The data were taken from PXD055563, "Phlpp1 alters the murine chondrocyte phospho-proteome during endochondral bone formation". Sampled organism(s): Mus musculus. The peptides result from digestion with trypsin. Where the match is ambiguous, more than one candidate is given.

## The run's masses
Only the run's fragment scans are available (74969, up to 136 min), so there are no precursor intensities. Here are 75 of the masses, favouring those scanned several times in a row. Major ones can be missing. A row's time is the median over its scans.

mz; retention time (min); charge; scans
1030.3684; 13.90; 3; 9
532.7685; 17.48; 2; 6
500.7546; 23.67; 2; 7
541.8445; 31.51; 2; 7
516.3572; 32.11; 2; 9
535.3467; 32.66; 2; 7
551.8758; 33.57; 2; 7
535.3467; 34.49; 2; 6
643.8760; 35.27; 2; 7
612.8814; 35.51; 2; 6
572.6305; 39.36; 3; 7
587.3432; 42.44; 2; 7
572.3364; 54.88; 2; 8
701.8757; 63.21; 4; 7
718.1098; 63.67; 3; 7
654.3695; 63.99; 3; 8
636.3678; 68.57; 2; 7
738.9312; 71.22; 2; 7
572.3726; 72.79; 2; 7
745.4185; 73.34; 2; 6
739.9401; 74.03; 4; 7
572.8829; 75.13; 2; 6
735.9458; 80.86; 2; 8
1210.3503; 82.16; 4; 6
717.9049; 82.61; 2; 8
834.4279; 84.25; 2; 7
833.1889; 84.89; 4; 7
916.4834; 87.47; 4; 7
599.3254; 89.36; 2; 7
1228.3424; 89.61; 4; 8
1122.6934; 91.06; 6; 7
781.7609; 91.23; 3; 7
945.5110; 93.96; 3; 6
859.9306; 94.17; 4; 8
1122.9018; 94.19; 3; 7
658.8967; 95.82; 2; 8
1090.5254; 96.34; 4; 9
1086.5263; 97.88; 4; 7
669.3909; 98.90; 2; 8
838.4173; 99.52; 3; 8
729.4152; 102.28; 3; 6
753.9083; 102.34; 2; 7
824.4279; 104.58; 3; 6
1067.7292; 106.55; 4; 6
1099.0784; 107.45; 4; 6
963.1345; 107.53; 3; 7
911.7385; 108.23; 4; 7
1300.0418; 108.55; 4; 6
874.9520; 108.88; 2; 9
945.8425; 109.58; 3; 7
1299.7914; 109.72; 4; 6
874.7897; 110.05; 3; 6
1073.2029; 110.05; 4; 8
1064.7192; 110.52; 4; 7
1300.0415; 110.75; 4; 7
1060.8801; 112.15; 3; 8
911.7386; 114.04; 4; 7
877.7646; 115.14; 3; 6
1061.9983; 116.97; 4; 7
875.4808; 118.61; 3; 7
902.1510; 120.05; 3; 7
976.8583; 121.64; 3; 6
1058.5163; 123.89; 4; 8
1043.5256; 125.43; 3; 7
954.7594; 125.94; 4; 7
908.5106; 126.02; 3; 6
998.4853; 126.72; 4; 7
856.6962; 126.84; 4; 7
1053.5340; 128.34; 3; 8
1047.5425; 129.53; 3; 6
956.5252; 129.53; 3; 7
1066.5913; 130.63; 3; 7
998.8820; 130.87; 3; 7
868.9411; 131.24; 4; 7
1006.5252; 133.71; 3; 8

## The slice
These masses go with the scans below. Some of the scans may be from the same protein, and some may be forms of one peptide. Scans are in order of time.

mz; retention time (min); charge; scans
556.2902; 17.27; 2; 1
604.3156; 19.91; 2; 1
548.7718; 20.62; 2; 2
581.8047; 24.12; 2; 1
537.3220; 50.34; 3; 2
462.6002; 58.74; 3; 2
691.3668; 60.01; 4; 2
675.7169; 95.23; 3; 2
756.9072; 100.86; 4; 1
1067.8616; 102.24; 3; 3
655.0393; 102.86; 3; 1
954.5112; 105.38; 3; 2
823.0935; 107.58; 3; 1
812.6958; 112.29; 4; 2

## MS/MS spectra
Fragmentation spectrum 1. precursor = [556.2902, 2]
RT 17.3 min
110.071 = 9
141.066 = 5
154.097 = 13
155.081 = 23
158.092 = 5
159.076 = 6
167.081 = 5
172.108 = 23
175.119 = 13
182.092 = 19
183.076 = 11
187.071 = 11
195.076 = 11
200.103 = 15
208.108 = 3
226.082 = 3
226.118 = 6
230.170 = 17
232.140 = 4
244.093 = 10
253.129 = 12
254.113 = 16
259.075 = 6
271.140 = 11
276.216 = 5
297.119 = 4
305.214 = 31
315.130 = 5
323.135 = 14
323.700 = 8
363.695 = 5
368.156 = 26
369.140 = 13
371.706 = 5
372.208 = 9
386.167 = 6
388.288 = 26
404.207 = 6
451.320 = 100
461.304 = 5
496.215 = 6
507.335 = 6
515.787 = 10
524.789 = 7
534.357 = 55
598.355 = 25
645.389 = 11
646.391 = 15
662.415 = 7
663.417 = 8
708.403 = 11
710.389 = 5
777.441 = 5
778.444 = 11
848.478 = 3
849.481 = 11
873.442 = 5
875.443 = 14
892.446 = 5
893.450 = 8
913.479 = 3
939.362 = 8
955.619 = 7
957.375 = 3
Call: QAADQM(ox)K(tmtpro)
How sure: confident, 99%
Peak labels: y1 (451.320); y2 (598.355); b2 (200.103); b3 (271.140); b4 (386.167); y2-CH4SO (534.357); y3-CH4SO (662.415); y3-H2O (708.403); y4-CH4SO (777.441); y5-CH4SO (848.478); b2-H2O (182.092); b2-NH3 (183.076); b3-H2O (253.129); b3-NH3 (254.113); b4-H2O (368.156); b4-NH3 (369.140); b5-H2O (496.215); a2 (172.108); ADQ internal (315.130); intact tag (305.214)

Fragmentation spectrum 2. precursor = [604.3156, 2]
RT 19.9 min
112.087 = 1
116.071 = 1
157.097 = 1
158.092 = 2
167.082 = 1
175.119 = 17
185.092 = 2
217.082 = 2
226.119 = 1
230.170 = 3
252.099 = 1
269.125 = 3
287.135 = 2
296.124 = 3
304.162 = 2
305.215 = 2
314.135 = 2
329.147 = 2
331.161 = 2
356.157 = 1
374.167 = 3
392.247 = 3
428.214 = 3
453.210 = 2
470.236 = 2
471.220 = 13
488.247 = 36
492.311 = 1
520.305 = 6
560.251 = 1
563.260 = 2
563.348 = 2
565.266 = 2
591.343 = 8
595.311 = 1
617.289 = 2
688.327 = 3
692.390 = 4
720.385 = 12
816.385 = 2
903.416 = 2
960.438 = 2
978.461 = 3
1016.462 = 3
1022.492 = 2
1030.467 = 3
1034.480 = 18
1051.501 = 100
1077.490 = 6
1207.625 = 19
Call: (tmtpro)-SQAEPSER
How sure: confident, 99%
Peak labels: y1 (175.119); y2 (304.162); y4 (488.247); y5 (617.289); y6 (688.327); y7 (816.385); b1 (392.247); b2 (520.305); b3 (591.343); b4 (720.385); y1-NH3 (158.092); y2-NH3 (287.135); y3-NH3 (374.167); y4-H2O (470.236); y4-NH3 (471.220); a2 (492.311); a3 (563.348); a4 (692.390); parent-H2O++ (595.311); parent (1207.625); EPS-H2O internal (296.124); EPS internal (314.135); QAE internal (329.147); immonium R-NH3 (112.087); intact tag (305.215)

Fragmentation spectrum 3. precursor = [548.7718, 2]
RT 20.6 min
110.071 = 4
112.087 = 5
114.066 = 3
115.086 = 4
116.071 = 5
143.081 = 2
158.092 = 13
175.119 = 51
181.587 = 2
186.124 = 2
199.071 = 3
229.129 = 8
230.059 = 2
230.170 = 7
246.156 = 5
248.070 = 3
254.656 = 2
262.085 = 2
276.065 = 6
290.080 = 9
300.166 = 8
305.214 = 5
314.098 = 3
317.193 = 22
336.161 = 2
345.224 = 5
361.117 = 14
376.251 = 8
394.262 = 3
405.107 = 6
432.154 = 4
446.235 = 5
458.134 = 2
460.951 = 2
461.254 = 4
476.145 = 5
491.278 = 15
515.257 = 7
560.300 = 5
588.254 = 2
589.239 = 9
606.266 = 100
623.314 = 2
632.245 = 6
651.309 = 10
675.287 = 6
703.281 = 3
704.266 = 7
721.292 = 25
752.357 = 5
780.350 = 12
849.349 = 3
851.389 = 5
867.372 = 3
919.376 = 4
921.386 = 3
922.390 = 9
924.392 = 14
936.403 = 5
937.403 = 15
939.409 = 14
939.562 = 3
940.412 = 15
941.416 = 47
Call: (tmtpro)-AN(deam)C(cam)EAAR
How sure: confident, 99%
Peak labels: y1 (175.119); y2 (246.156); y3 (317.193); y4 (446.235); y5 (606.266); y6 (721.292); b1 (376.251); b2 (491.278); b3 (651.309); b4 (780.350); b5 (851.389); y1-NH3 (158.092); y2-NH3 (229.129); y3-NH3 (300.166); y5-H2O (588.254); y5-NH3 (589.239); y6-H2O (703.281); y6-NH3 (704.266); a3 (623.314); a4 (752.357); AA-CO internal (115.086); AA internal (143.081); N(deam)C(cam)-CO internal (248.070); C(cam)E-CO internal (262.085); N(deam)C(cam) internal (276.065); C(cam)E internal (290.080); C(cam)EA internal (361.117); N(deam)C(cam)E internal (405.107); C(cam)EAA internal (432.154); N(deam)C(cam)EA internal (476.145); immonium R-NH3 (112.087); intact tag (305.214)

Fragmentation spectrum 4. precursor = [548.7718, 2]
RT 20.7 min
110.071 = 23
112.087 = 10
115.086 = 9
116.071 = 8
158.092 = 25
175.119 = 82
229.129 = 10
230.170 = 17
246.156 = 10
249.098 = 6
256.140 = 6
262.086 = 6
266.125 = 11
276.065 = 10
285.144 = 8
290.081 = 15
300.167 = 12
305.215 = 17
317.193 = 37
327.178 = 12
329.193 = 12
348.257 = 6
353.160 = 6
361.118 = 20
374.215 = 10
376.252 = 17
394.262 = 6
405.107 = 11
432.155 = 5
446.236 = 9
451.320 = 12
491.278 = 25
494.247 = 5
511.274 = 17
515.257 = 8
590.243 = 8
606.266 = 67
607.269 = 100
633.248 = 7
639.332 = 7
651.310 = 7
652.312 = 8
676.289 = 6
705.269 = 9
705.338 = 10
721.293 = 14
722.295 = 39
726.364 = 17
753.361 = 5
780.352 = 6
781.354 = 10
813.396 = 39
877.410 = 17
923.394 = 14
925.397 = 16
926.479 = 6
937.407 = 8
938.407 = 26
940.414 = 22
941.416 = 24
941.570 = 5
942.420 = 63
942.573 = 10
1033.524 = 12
Same precursor as scan 3 and at about the same time. Recurring here: that scan's b3, b4, y1, y2, y3, y4, y5 and y6.
Call: (tmtpro)-AN(deam)C(cam)EAAR
How sure: confident, 99%
Peak labels: y1 (175.119); y2 (246.156); y3 (317.193); y4 (446.236); y5 (606.266); y6 (721.293); b1 (376.252); b2 (491.278); b3 (651.310); b4 (780.352); y1-NH3 (158.092); y2-NH3 (229.129); y3-NH3 (300.167); a1 (348.257); C(cam)EA internal (361.118); N(deam)C(cam)E internal (405.107); C(cam)EAA internal (432.155); immonium R-NH3 (112.087); intact tag (305.215)

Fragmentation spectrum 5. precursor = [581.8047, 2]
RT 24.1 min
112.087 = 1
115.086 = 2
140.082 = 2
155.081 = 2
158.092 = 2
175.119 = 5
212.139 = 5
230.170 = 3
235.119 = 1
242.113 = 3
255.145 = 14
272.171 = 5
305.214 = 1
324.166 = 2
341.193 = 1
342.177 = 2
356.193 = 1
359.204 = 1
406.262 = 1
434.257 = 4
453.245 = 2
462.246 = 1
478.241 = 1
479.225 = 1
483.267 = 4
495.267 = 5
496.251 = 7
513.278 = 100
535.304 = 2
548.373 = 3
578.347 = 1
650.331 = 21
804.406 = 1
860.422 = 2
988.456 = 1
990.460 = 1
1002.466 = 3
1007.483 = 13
Call: (tmtpro)-ETDPGSPR
How sure: confident, 99%
Peak labels: y1 (175.119); y2 (272.171); y3 (359.204); y5 (513.278); b1 (434.257); b2 (535.304); b3 (650.331); b5 (804.406); y1-NH3 (158.092); y2-NH3 (255.145); y3-H2O (341.193); y3-NH3 (342.177); y5-H2O (495.267); y5-NH3 (496.251); a1 (406.262); PG internal (155.081); PGS internal (242.113); immonium R-NH3 (112.087); intact tag (305.214)

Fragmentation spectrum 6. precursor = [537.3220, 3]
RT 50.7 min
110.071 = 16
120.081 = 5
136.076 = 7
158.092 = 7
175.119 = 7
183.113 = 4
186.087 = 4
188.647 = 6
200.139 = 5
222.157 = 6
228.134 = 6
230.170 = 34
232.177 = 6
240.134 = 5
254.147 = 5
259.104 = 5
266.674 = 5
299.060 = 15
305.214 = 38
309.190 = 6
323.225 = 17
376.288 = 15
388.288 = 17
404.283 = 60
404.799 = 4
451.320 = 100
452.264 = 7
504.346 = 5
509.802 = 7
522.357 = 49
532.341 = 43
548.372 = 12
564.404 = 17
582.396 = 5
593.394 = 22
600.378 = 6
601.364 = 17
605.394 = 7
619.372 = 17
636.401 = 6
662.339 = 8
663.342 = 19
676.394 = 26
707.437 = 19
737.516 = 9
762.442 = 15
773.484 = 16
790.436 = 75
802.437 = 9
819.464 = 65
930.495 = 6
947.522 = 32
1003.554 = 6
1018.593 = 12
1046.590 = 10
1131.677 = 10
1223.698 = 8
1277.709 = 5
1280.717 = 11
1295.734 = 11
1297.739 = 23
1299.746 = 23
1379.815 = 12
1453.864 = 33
Call: (tmtpro)-VQSGNINAAK(tmtpro)
How sure: confident, 99%
Peak labels: y1 (451.320); y2 (522.357); y3 (593.394); y4 (707.437); b1 (404.283); b2 (532.341); b3 (619.372); b4 (676.394); b5 (790.436); b3-H2O (601.364); a1 (376.288); a2 (504.346); a5 (762.442); NA-CO internal (158.092); NA internal (186.087); NI-CO internal (200.139); NI internal (228.134); SGN internal (259.104); intact tag (305.214)

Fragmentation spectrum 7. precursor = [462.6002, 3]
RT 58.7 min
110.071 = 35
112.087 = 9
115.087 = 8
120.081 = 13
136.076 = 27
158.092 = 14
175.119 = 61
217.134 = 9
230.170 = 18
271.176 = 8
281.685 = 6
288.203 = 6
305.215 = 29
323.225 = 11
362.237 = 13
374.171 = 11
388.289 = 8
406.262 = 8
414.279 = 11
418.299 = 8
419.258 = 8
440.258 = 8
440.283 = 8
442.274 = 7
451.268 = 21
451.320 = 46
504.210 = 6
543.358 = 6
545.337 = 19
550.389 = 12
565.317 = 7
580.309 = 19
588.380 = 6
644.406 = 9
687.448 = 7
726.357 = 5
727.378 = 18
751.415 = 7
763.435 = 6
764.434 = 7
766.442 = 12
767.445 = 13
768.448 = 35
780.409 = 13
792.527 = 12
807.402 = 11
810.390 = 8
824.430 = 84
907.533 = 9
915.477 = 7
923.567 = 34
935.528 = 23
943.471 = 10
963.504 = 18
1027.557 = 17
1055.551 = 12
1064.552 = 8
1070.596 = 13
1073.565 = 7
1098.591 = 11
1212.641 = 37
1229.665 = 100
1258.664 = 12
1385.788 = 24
Call: (tmtpro)-TRPFEYLR
How sure: confident, 99%
Peak labels: y1 (175.119); y2 (288.203); y3 (451.268); y4 (580.309); y5 (727.378); y6 (824.430); b1 (406.262); b2++ (281.685); b5 (935.528); b6 (1098.591); y1-NH3 (158.092); y2-NH3 (271.176); y6-NH3 (807.402); y7-NH3 (963.504); b2-NH3 (545.337); a5 (907.533); a6 (1070.596); parent (1385.788); PFE internal (374.171); immonium R-NH3 (112.087); immonium F (120.081); immonium Y (136.076); intact tag (305.215)

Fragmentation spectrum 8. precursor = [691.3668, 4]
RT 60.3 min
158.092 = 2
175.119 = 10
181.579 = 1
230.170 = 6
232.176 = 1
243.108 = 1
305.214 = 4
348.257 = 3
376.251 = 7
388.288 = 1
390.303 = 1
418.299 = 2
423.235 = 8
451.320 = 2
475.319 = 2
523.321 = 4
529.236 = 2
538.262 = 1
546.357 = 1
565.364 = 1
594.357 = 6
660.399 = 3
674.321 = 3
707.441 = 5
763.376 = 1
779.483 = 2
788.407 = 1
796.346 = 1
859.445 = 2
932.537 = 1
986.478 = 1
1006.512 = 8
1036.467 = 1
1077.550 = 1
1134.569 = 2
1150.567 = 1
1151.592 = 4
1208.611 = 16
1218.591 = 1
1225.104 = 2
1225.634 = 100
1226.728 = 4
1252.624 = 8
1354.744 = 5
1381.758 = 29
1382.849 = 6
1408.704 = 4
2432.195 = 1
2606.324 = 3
Call: (tmtpro)-K(tmtpro)GESQTDIEITREEDFTR
How sure: probable, 90%
Peak labels: y1 (175.119); y3 (423.235); y4 (538.262); y6 (796.346); y11 (1408.704); b7 (1354.744); y1-NH3 (158.092); y8-NH3 (1036.467); intact tag (305.214)

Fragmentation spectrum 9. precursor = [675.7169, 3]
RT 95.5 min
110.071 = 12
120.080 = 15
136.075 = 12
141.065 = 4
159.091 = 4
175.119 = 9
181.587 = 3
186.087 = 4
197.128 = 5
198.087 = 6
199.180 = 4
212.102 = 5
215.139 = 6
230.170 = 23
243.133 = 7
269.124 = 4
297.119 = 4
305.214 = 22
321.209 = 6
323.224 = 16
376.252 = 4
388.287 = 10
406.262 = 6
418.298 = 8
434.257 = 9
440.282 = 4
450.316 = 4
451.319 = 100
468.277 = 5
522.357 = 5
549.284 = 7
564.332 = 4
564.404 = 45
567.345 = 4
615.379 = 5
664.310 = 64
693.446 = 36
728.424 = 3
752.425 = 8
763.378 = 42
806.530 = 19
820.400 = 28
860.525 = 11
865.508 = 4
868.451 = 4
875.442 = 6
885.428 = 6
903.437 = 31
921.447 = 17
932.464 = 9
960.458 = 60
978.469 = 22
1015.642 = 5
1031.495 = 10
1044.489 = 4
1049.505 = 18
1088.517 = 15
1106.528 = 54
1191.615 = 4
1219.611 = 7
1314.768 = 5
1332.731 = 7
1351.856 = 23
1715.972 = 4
Call: (tmtpro)-EDDVGTGAGLLEIK(tmtpro)
How sure: confident, 99%
Peak labels: y1 (451.319); y2 (564.404); y3 (693.446); y4 (806.530); b1 (434.257); b2 (549.284); b3 (664.310); b4 (763.378); b5 (820.400); b6 (921.447); b7 (978.469); b8 (1049.505); b9 (1106.528); b10 (1219.611); b6-H2O (903.437); b7-H2O (960.458); b8-H2O (1031.495); b9-H2O (1088.517); a1 (406.262); a10 (1191.615); GAG internal (186.087); LE-CO internal (215.139); LE internal (243.133); intact tag (305.214)

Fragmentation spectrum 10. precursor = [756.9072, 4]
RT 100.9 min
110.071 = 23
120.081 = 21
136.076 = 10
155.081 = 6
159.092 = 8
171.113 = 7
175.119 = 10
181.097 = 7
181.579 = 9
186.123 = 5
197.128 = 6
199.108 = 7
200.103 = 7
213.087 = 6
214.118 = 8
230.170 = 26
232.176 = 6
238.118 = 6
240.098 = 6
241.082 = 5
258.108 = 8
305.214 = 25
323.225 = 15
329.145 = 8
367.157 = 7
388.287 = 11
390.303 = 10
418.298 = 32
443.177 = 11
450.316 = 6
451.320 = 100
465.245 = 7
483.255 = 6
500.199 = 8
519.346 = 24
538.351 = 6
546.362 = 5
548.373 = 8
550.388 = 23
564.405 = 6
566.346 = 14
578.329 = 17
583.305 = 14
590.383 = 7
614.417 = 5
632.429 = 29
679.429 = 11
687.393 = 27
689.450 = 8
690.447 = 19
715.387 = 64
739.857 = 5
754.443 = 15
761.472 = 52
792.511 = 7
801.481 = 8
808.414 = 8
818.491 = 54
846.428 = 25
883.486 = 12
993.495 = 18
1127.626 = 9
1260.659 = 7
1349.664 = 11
Call: (tmtpro)-ITLEGPTEDVNVAQEQIEGM(ox)VK(tmtpro)
How sure: probable, 90%
Peak labels: y1 (451.320); y2 (550.388); y4 (754.443); y5 (883.486); b1 (418.298); b2 (519.346); b3 (632.429); b4 (761.472); b5 (818.491); b9 (1260.659); y4-CH4SO (690.447); b3-H2O (614.417); b8-H2O (1127.626); a1 (390.303); DVN internal (329.145); PTED internal (443.177); intact tag (305.214)

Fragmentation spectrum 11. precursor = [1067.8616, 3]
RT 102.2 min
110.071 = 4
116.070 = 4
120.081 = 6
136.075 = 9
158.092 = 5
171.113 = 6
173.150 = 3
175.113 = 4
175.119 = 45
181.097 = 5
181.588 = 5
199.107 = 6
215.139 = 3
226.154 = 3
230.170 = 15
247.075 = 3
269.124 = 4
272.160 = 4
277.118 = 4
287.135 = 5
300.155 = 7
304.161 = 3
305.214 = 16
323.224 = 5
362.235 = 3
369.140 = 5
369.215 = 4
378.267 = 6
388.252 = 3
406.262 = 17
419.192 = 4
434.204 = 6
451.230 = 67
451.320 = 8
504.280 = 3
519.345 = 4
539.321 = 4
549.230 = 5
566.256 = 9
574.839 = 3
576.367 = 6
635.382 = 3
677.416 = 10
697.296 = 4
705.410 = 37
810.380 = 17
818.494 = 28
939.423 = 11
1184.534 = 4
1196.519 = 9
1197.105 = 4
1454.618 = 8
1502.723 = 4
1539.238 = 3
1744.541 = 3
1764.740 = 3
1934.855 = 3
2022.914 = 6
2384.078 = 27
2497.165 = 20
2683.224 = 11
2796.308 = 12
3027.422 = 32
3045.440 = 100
Call: (tmtpro)-TLGEIPTYGLAGNREEQEELMDFER
How sure: confident, 99%
Peak labels: y1 (175.119); y2 (304.161); y3 (451.230); y4 (566.256); y5 (697.296); y6 (810.380); y7 (939.423); y9 (1196.519); y11 (1454.618); y17 (2022.914); y20 (2384.078); y21 (2497.165); y23 (2683.224); y24 (2796.308); b1 (406.262); b2 (519.345); b3 (576.367); b4 (705.410); b5 (818.494); y1-NH3 (158.092); y2-NH3 (287.135); y3-NH3 (434.204); y4-NH3 (549.230); y14-NH3 (1764.740); a1 (378.267); a4 (677.416); LG internal (171.113); PT-H2O internal (181.097); PT internal (199.107); MD internal (247.075); FE internal (277.118); LGE internal (300.155); PTYG internal (419.192); immonium F (120.081); immonium Y (136.075); intact tag (305.214)

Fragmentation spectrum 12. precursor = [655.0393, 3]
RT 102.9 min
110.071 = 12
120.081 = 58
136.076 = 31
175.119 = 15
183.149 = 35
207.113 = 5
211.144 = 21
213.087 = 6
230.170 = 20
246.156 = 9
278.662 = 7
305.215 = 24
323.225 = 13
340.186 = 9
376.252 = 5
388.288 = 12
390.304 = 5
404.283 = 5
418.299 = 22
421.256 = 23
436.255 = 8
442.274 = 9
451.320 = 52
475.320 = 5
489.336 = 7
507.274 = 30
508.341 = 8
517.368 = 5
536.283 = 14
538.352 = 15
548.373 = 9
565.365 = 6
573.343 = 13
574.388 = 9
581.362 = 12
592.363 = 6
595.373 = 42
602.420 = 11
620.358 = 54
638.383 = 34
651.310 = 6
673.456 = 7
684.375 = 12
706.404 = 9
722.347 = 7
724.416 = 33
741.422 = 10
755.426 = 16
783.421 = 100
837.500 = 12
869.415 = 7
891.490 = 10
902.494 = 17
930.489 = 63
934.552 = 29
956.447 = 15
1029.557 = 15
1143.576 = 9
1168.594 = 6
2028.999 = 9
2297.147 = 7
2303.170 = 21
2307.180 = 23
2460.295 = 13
Call: (tmtpro)-SDLYFVPLEGSK(tmtpro)
How sure: confident, 99%
Peak labels: y1 (451.320); y2 (538.352); y3 (595.373); y4 (724.416); y5 (837.500); y6 (934.552); b2 (507.274); b3 (620.358); b4 (783.421); b5 (930.489); b6 (1029.557); y4-H2O (706.404); a3 (592.363); a4 (755.426); a5 (902.494); PL-CO internal (183.149); PL internal (211.144); PLE internal (340.186); immonium F (120.081); immonium Y (136.076); intact tag (305.215)
Further peaks fit a co-eluting peptide: (tmtpro)-LYGPSSVSFADDFVR/3 at m/z 655.34, with y1 (175.119); y3 (421.256); y4 (536.283); b2 (581.362); b3 (638.383); y5 (651.310); y6 (722.347); y7 (869.415); y8 (956.447)

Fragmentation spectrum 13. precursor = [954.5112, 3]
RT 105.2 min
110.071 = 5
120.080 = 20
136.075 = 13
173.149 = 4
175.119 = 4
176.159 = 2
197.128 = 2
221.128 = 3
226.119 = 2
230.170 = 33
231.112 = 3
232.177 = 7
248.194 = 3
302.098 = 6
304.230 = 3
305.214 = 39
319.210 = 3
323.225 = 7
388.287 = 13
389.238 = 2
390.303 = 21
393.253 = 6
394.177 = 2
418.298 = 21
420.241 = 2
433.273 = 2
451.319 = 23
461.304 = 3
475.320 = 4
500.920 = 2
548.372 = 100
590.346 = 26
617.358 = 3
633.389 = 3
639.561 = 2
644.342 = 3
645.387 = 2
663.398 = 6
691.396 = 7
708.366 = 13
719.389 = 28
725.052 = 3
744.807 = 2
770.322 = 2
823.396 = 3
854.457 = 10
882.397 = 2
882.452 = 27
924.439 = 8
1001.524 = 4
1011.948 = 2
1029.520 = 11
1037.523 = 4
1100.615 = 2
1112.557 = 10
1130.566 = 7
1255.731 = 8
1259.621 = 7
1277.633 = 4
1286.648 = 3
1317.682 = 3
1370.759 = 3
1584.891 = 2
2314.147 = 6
Call: (tmtpro)-IGDEYFTFITDC(cam)K(tmtpro)DPK(tmtpro)
How sure: confident, 99%
Peak labels: y1 (451.319); y2 (548.372); y3 (663.398); y5 (1255.731); y6 (1370.759); y8 (1584.891); b1 (418.298); b2 (475.320); b3 (590.346); b4 (719.389); b5 (882.452); b6 (1029.520); b7 (1130.566); b8 (1277.633); b14 (2314.147); y3-H2O (645.387); b7-H2O (1112.557); b8-H2O (1259.621); a1 (390.303); a4 (691.396); a5 (854.457); a6 (1001.524); GDE internal (302.098); DC(cam)K(tmtpro) internal (708.366); DC(cam)K(tmtpro)D internal (823.396); immonium F (120.080); immonium Y (136.075); intact tag (305.214)

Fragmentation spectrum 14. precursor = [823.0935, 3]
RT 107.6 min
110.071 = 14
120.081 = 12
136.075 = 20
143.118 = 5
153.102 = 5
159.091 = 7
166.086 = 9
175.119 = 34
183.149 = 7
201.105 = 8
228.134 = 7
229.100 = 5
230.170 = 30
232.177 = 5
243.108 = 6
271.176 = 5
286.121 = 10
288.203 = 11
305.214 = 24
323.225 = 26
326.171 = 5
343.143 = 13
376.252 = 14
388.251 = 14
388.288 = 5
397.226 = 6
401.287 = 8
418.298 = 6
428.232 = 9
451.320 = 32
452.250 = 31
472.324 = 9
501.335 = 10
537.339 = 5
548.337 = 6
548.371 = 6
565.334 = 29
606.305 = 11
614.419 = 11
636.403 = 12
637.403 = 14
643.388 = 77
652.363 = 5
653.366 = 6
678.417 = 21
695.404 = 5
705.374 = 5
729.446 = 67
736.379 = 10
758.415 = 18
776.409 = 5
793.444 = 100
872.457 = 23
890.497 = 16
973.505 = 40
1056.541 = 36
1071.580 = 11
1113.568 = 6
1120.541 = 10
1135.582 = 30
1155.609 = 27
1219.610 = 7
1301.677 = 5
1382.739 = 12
Call: (tmtpro)-M(ox)LLDPMGGIVM(ox)TNDGNAILR
How sure: confident, 99%
Peak labels: y1 (175.119); y2 (288.203); y3 (401.287); y4 (472.324); y6 (643.388); y7 (758.415); y8 (872.457); y9 (973.505); y10 (1120.541); y11 (1219.610); b1 (452.250); b2 (565.334); b3 (678.417); b4 (793.444); b5 (890.497); b8 (1135.582); y2-NH3 (271.176); y10-CH4SO (1056.541); y11-CH4SO (1155.609); y14-CH4SO (1382.739); b2-CH4SO (501.335); b3-CH4SO (614.419); b4-CH4SO (729.446); b8-CH4SO (1071.580); a2 (537.339); PM-CO internal (201.105); GGI internal (228.134); PM internal (229.100); GNA internal (243.108); PMG internal (286.121); LDP internal (326.171); PMGG internal (343.143); intact tag (305.214)

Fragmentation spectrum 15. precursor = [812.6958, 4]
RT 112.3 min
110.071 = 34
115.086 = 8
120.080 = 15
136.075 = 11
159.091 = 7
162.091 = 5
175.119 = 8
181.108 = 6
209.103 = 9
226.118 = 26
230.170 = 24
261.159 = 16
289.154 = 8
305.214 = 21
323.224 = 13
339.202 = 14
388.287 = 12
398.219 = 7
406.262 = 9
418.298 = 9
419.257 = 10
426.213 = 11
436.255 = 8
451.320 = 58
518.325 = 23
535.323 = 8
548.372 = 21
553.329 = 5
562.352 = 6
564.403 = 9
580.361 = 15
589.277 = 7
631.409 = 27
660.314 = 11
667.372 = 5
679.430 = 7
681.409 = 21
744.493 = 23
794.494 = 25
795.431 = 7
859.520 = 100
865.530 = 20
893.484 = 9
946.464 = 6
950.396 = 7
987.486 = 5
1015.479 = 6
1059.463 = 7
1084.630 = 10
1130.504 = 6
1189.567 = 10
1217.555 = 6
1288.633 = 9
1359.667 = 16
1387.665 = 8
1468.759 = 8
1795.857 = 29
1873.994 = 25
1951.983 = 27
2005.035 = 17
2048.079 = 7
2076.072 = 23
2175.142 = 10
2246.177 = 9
Call: (tmtpro)-NVLLDPQLVPGGGASEMAVAHALTEK(tmtpro) with a sodium ion in place of a proton (+21.982 Da) (unlocalised)
How sure: probable, 90%
Peak labels: y1 (451.320); y2 (580.361); y3 (681.409); y4 (794.494); y5 (865.530); y17 (1951.983); b1 (419.257); b2 (518.325); b3 (631.409); b4 (744.493); b5 (859.520); b7 (1084.630); b16 (1873.994); b17 (2005.035); b18 (2076.072); b19 (2175.142); b20 (2246.177); y2-H2O (562.352); a18 (2048.079); AH-CO internal (181.108); AH internal (209.103); PQ internal (226.118); PQL internal (339.202); PQLVP internal (535.323); immonium H (110.071); intact tag (305.214)

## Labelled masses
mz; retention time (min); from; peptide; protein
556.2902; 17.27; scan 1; QAADQM(ox)K(tmtpro); Rdx
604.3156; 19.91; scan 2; (tmtpro)-SQAEPSER; Sart1
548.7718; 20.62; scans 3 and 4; (tmtpro)-AN(deam)C(cam)EAAR; Hdlbp
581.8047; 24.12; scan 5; (tmtpro)-ETDPGSPR; Hdlbp
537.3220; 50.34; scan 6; (tmtpro)-VQSGNINAAK(tmtpro); Cct3
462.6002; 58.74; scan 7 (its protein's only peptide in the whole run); (tmtpro)-TRPFEYLR; Cnot9 (rests on one peptide)
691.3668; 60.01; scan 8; (tmtpro)-K(tmtpro)GESQTDIEITREEDFTR; Cct3
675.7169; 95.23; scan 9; (tmtpro)-EDDVGTGAGLLEIK(tmtpro); Cct3
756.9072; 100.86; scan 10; (tmtpro)-ITLEGPTEDVNVAQEQIEGM(ox)VK(tmtpro); Hdlbp
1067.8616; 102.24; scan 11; (tmtpro)-TLGEIPTYGLAGNREEQEELMDFER; Sart1
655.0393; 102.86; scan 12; (tmtpro)-SDLYFVPLEGSK(tmtpro); Atn1
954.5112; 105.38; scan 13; (tmtpro)-IGDEYFTFITDC(cam)K(tmtpro)DPK(tmtpro); Cct3
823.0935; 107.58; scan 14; (tmtpro)-M(ox)LLDPMGGIVM(ox)TNDGNAILR; Cct3
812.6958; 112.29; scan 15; (tmtpro)-NVLLDPQLVPGGGASEMAVAHALTEK(tmtpro) plus a sodium ion in place of a proton (+21.982 Da), site not determined; Cct3

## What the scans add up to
- Scans 2 and 11: 2 peptides of U4/U6.U5 tri-snRNP-associated protein 1 (Sart1, Q9Z315). These scans cover residues 84-91 and 568-592 of its 806 residues.
- Scans 3, 4, 5 and 10: 3 peptides of Vigilin (Hdlbp, Q8VDJ3). These scans cover residues 408-429, 634-640 and 939-946 of its 1268 residues.
- Scans 6, 8, 9, 13, 14 and 15: 6 peptides of T-complex protein 1 subunit gamma (Cct3, P80318). These scans cover residues 22-31, 49-68, 249-266, 340-353, 355-370 and 400-425 of its 545 residues.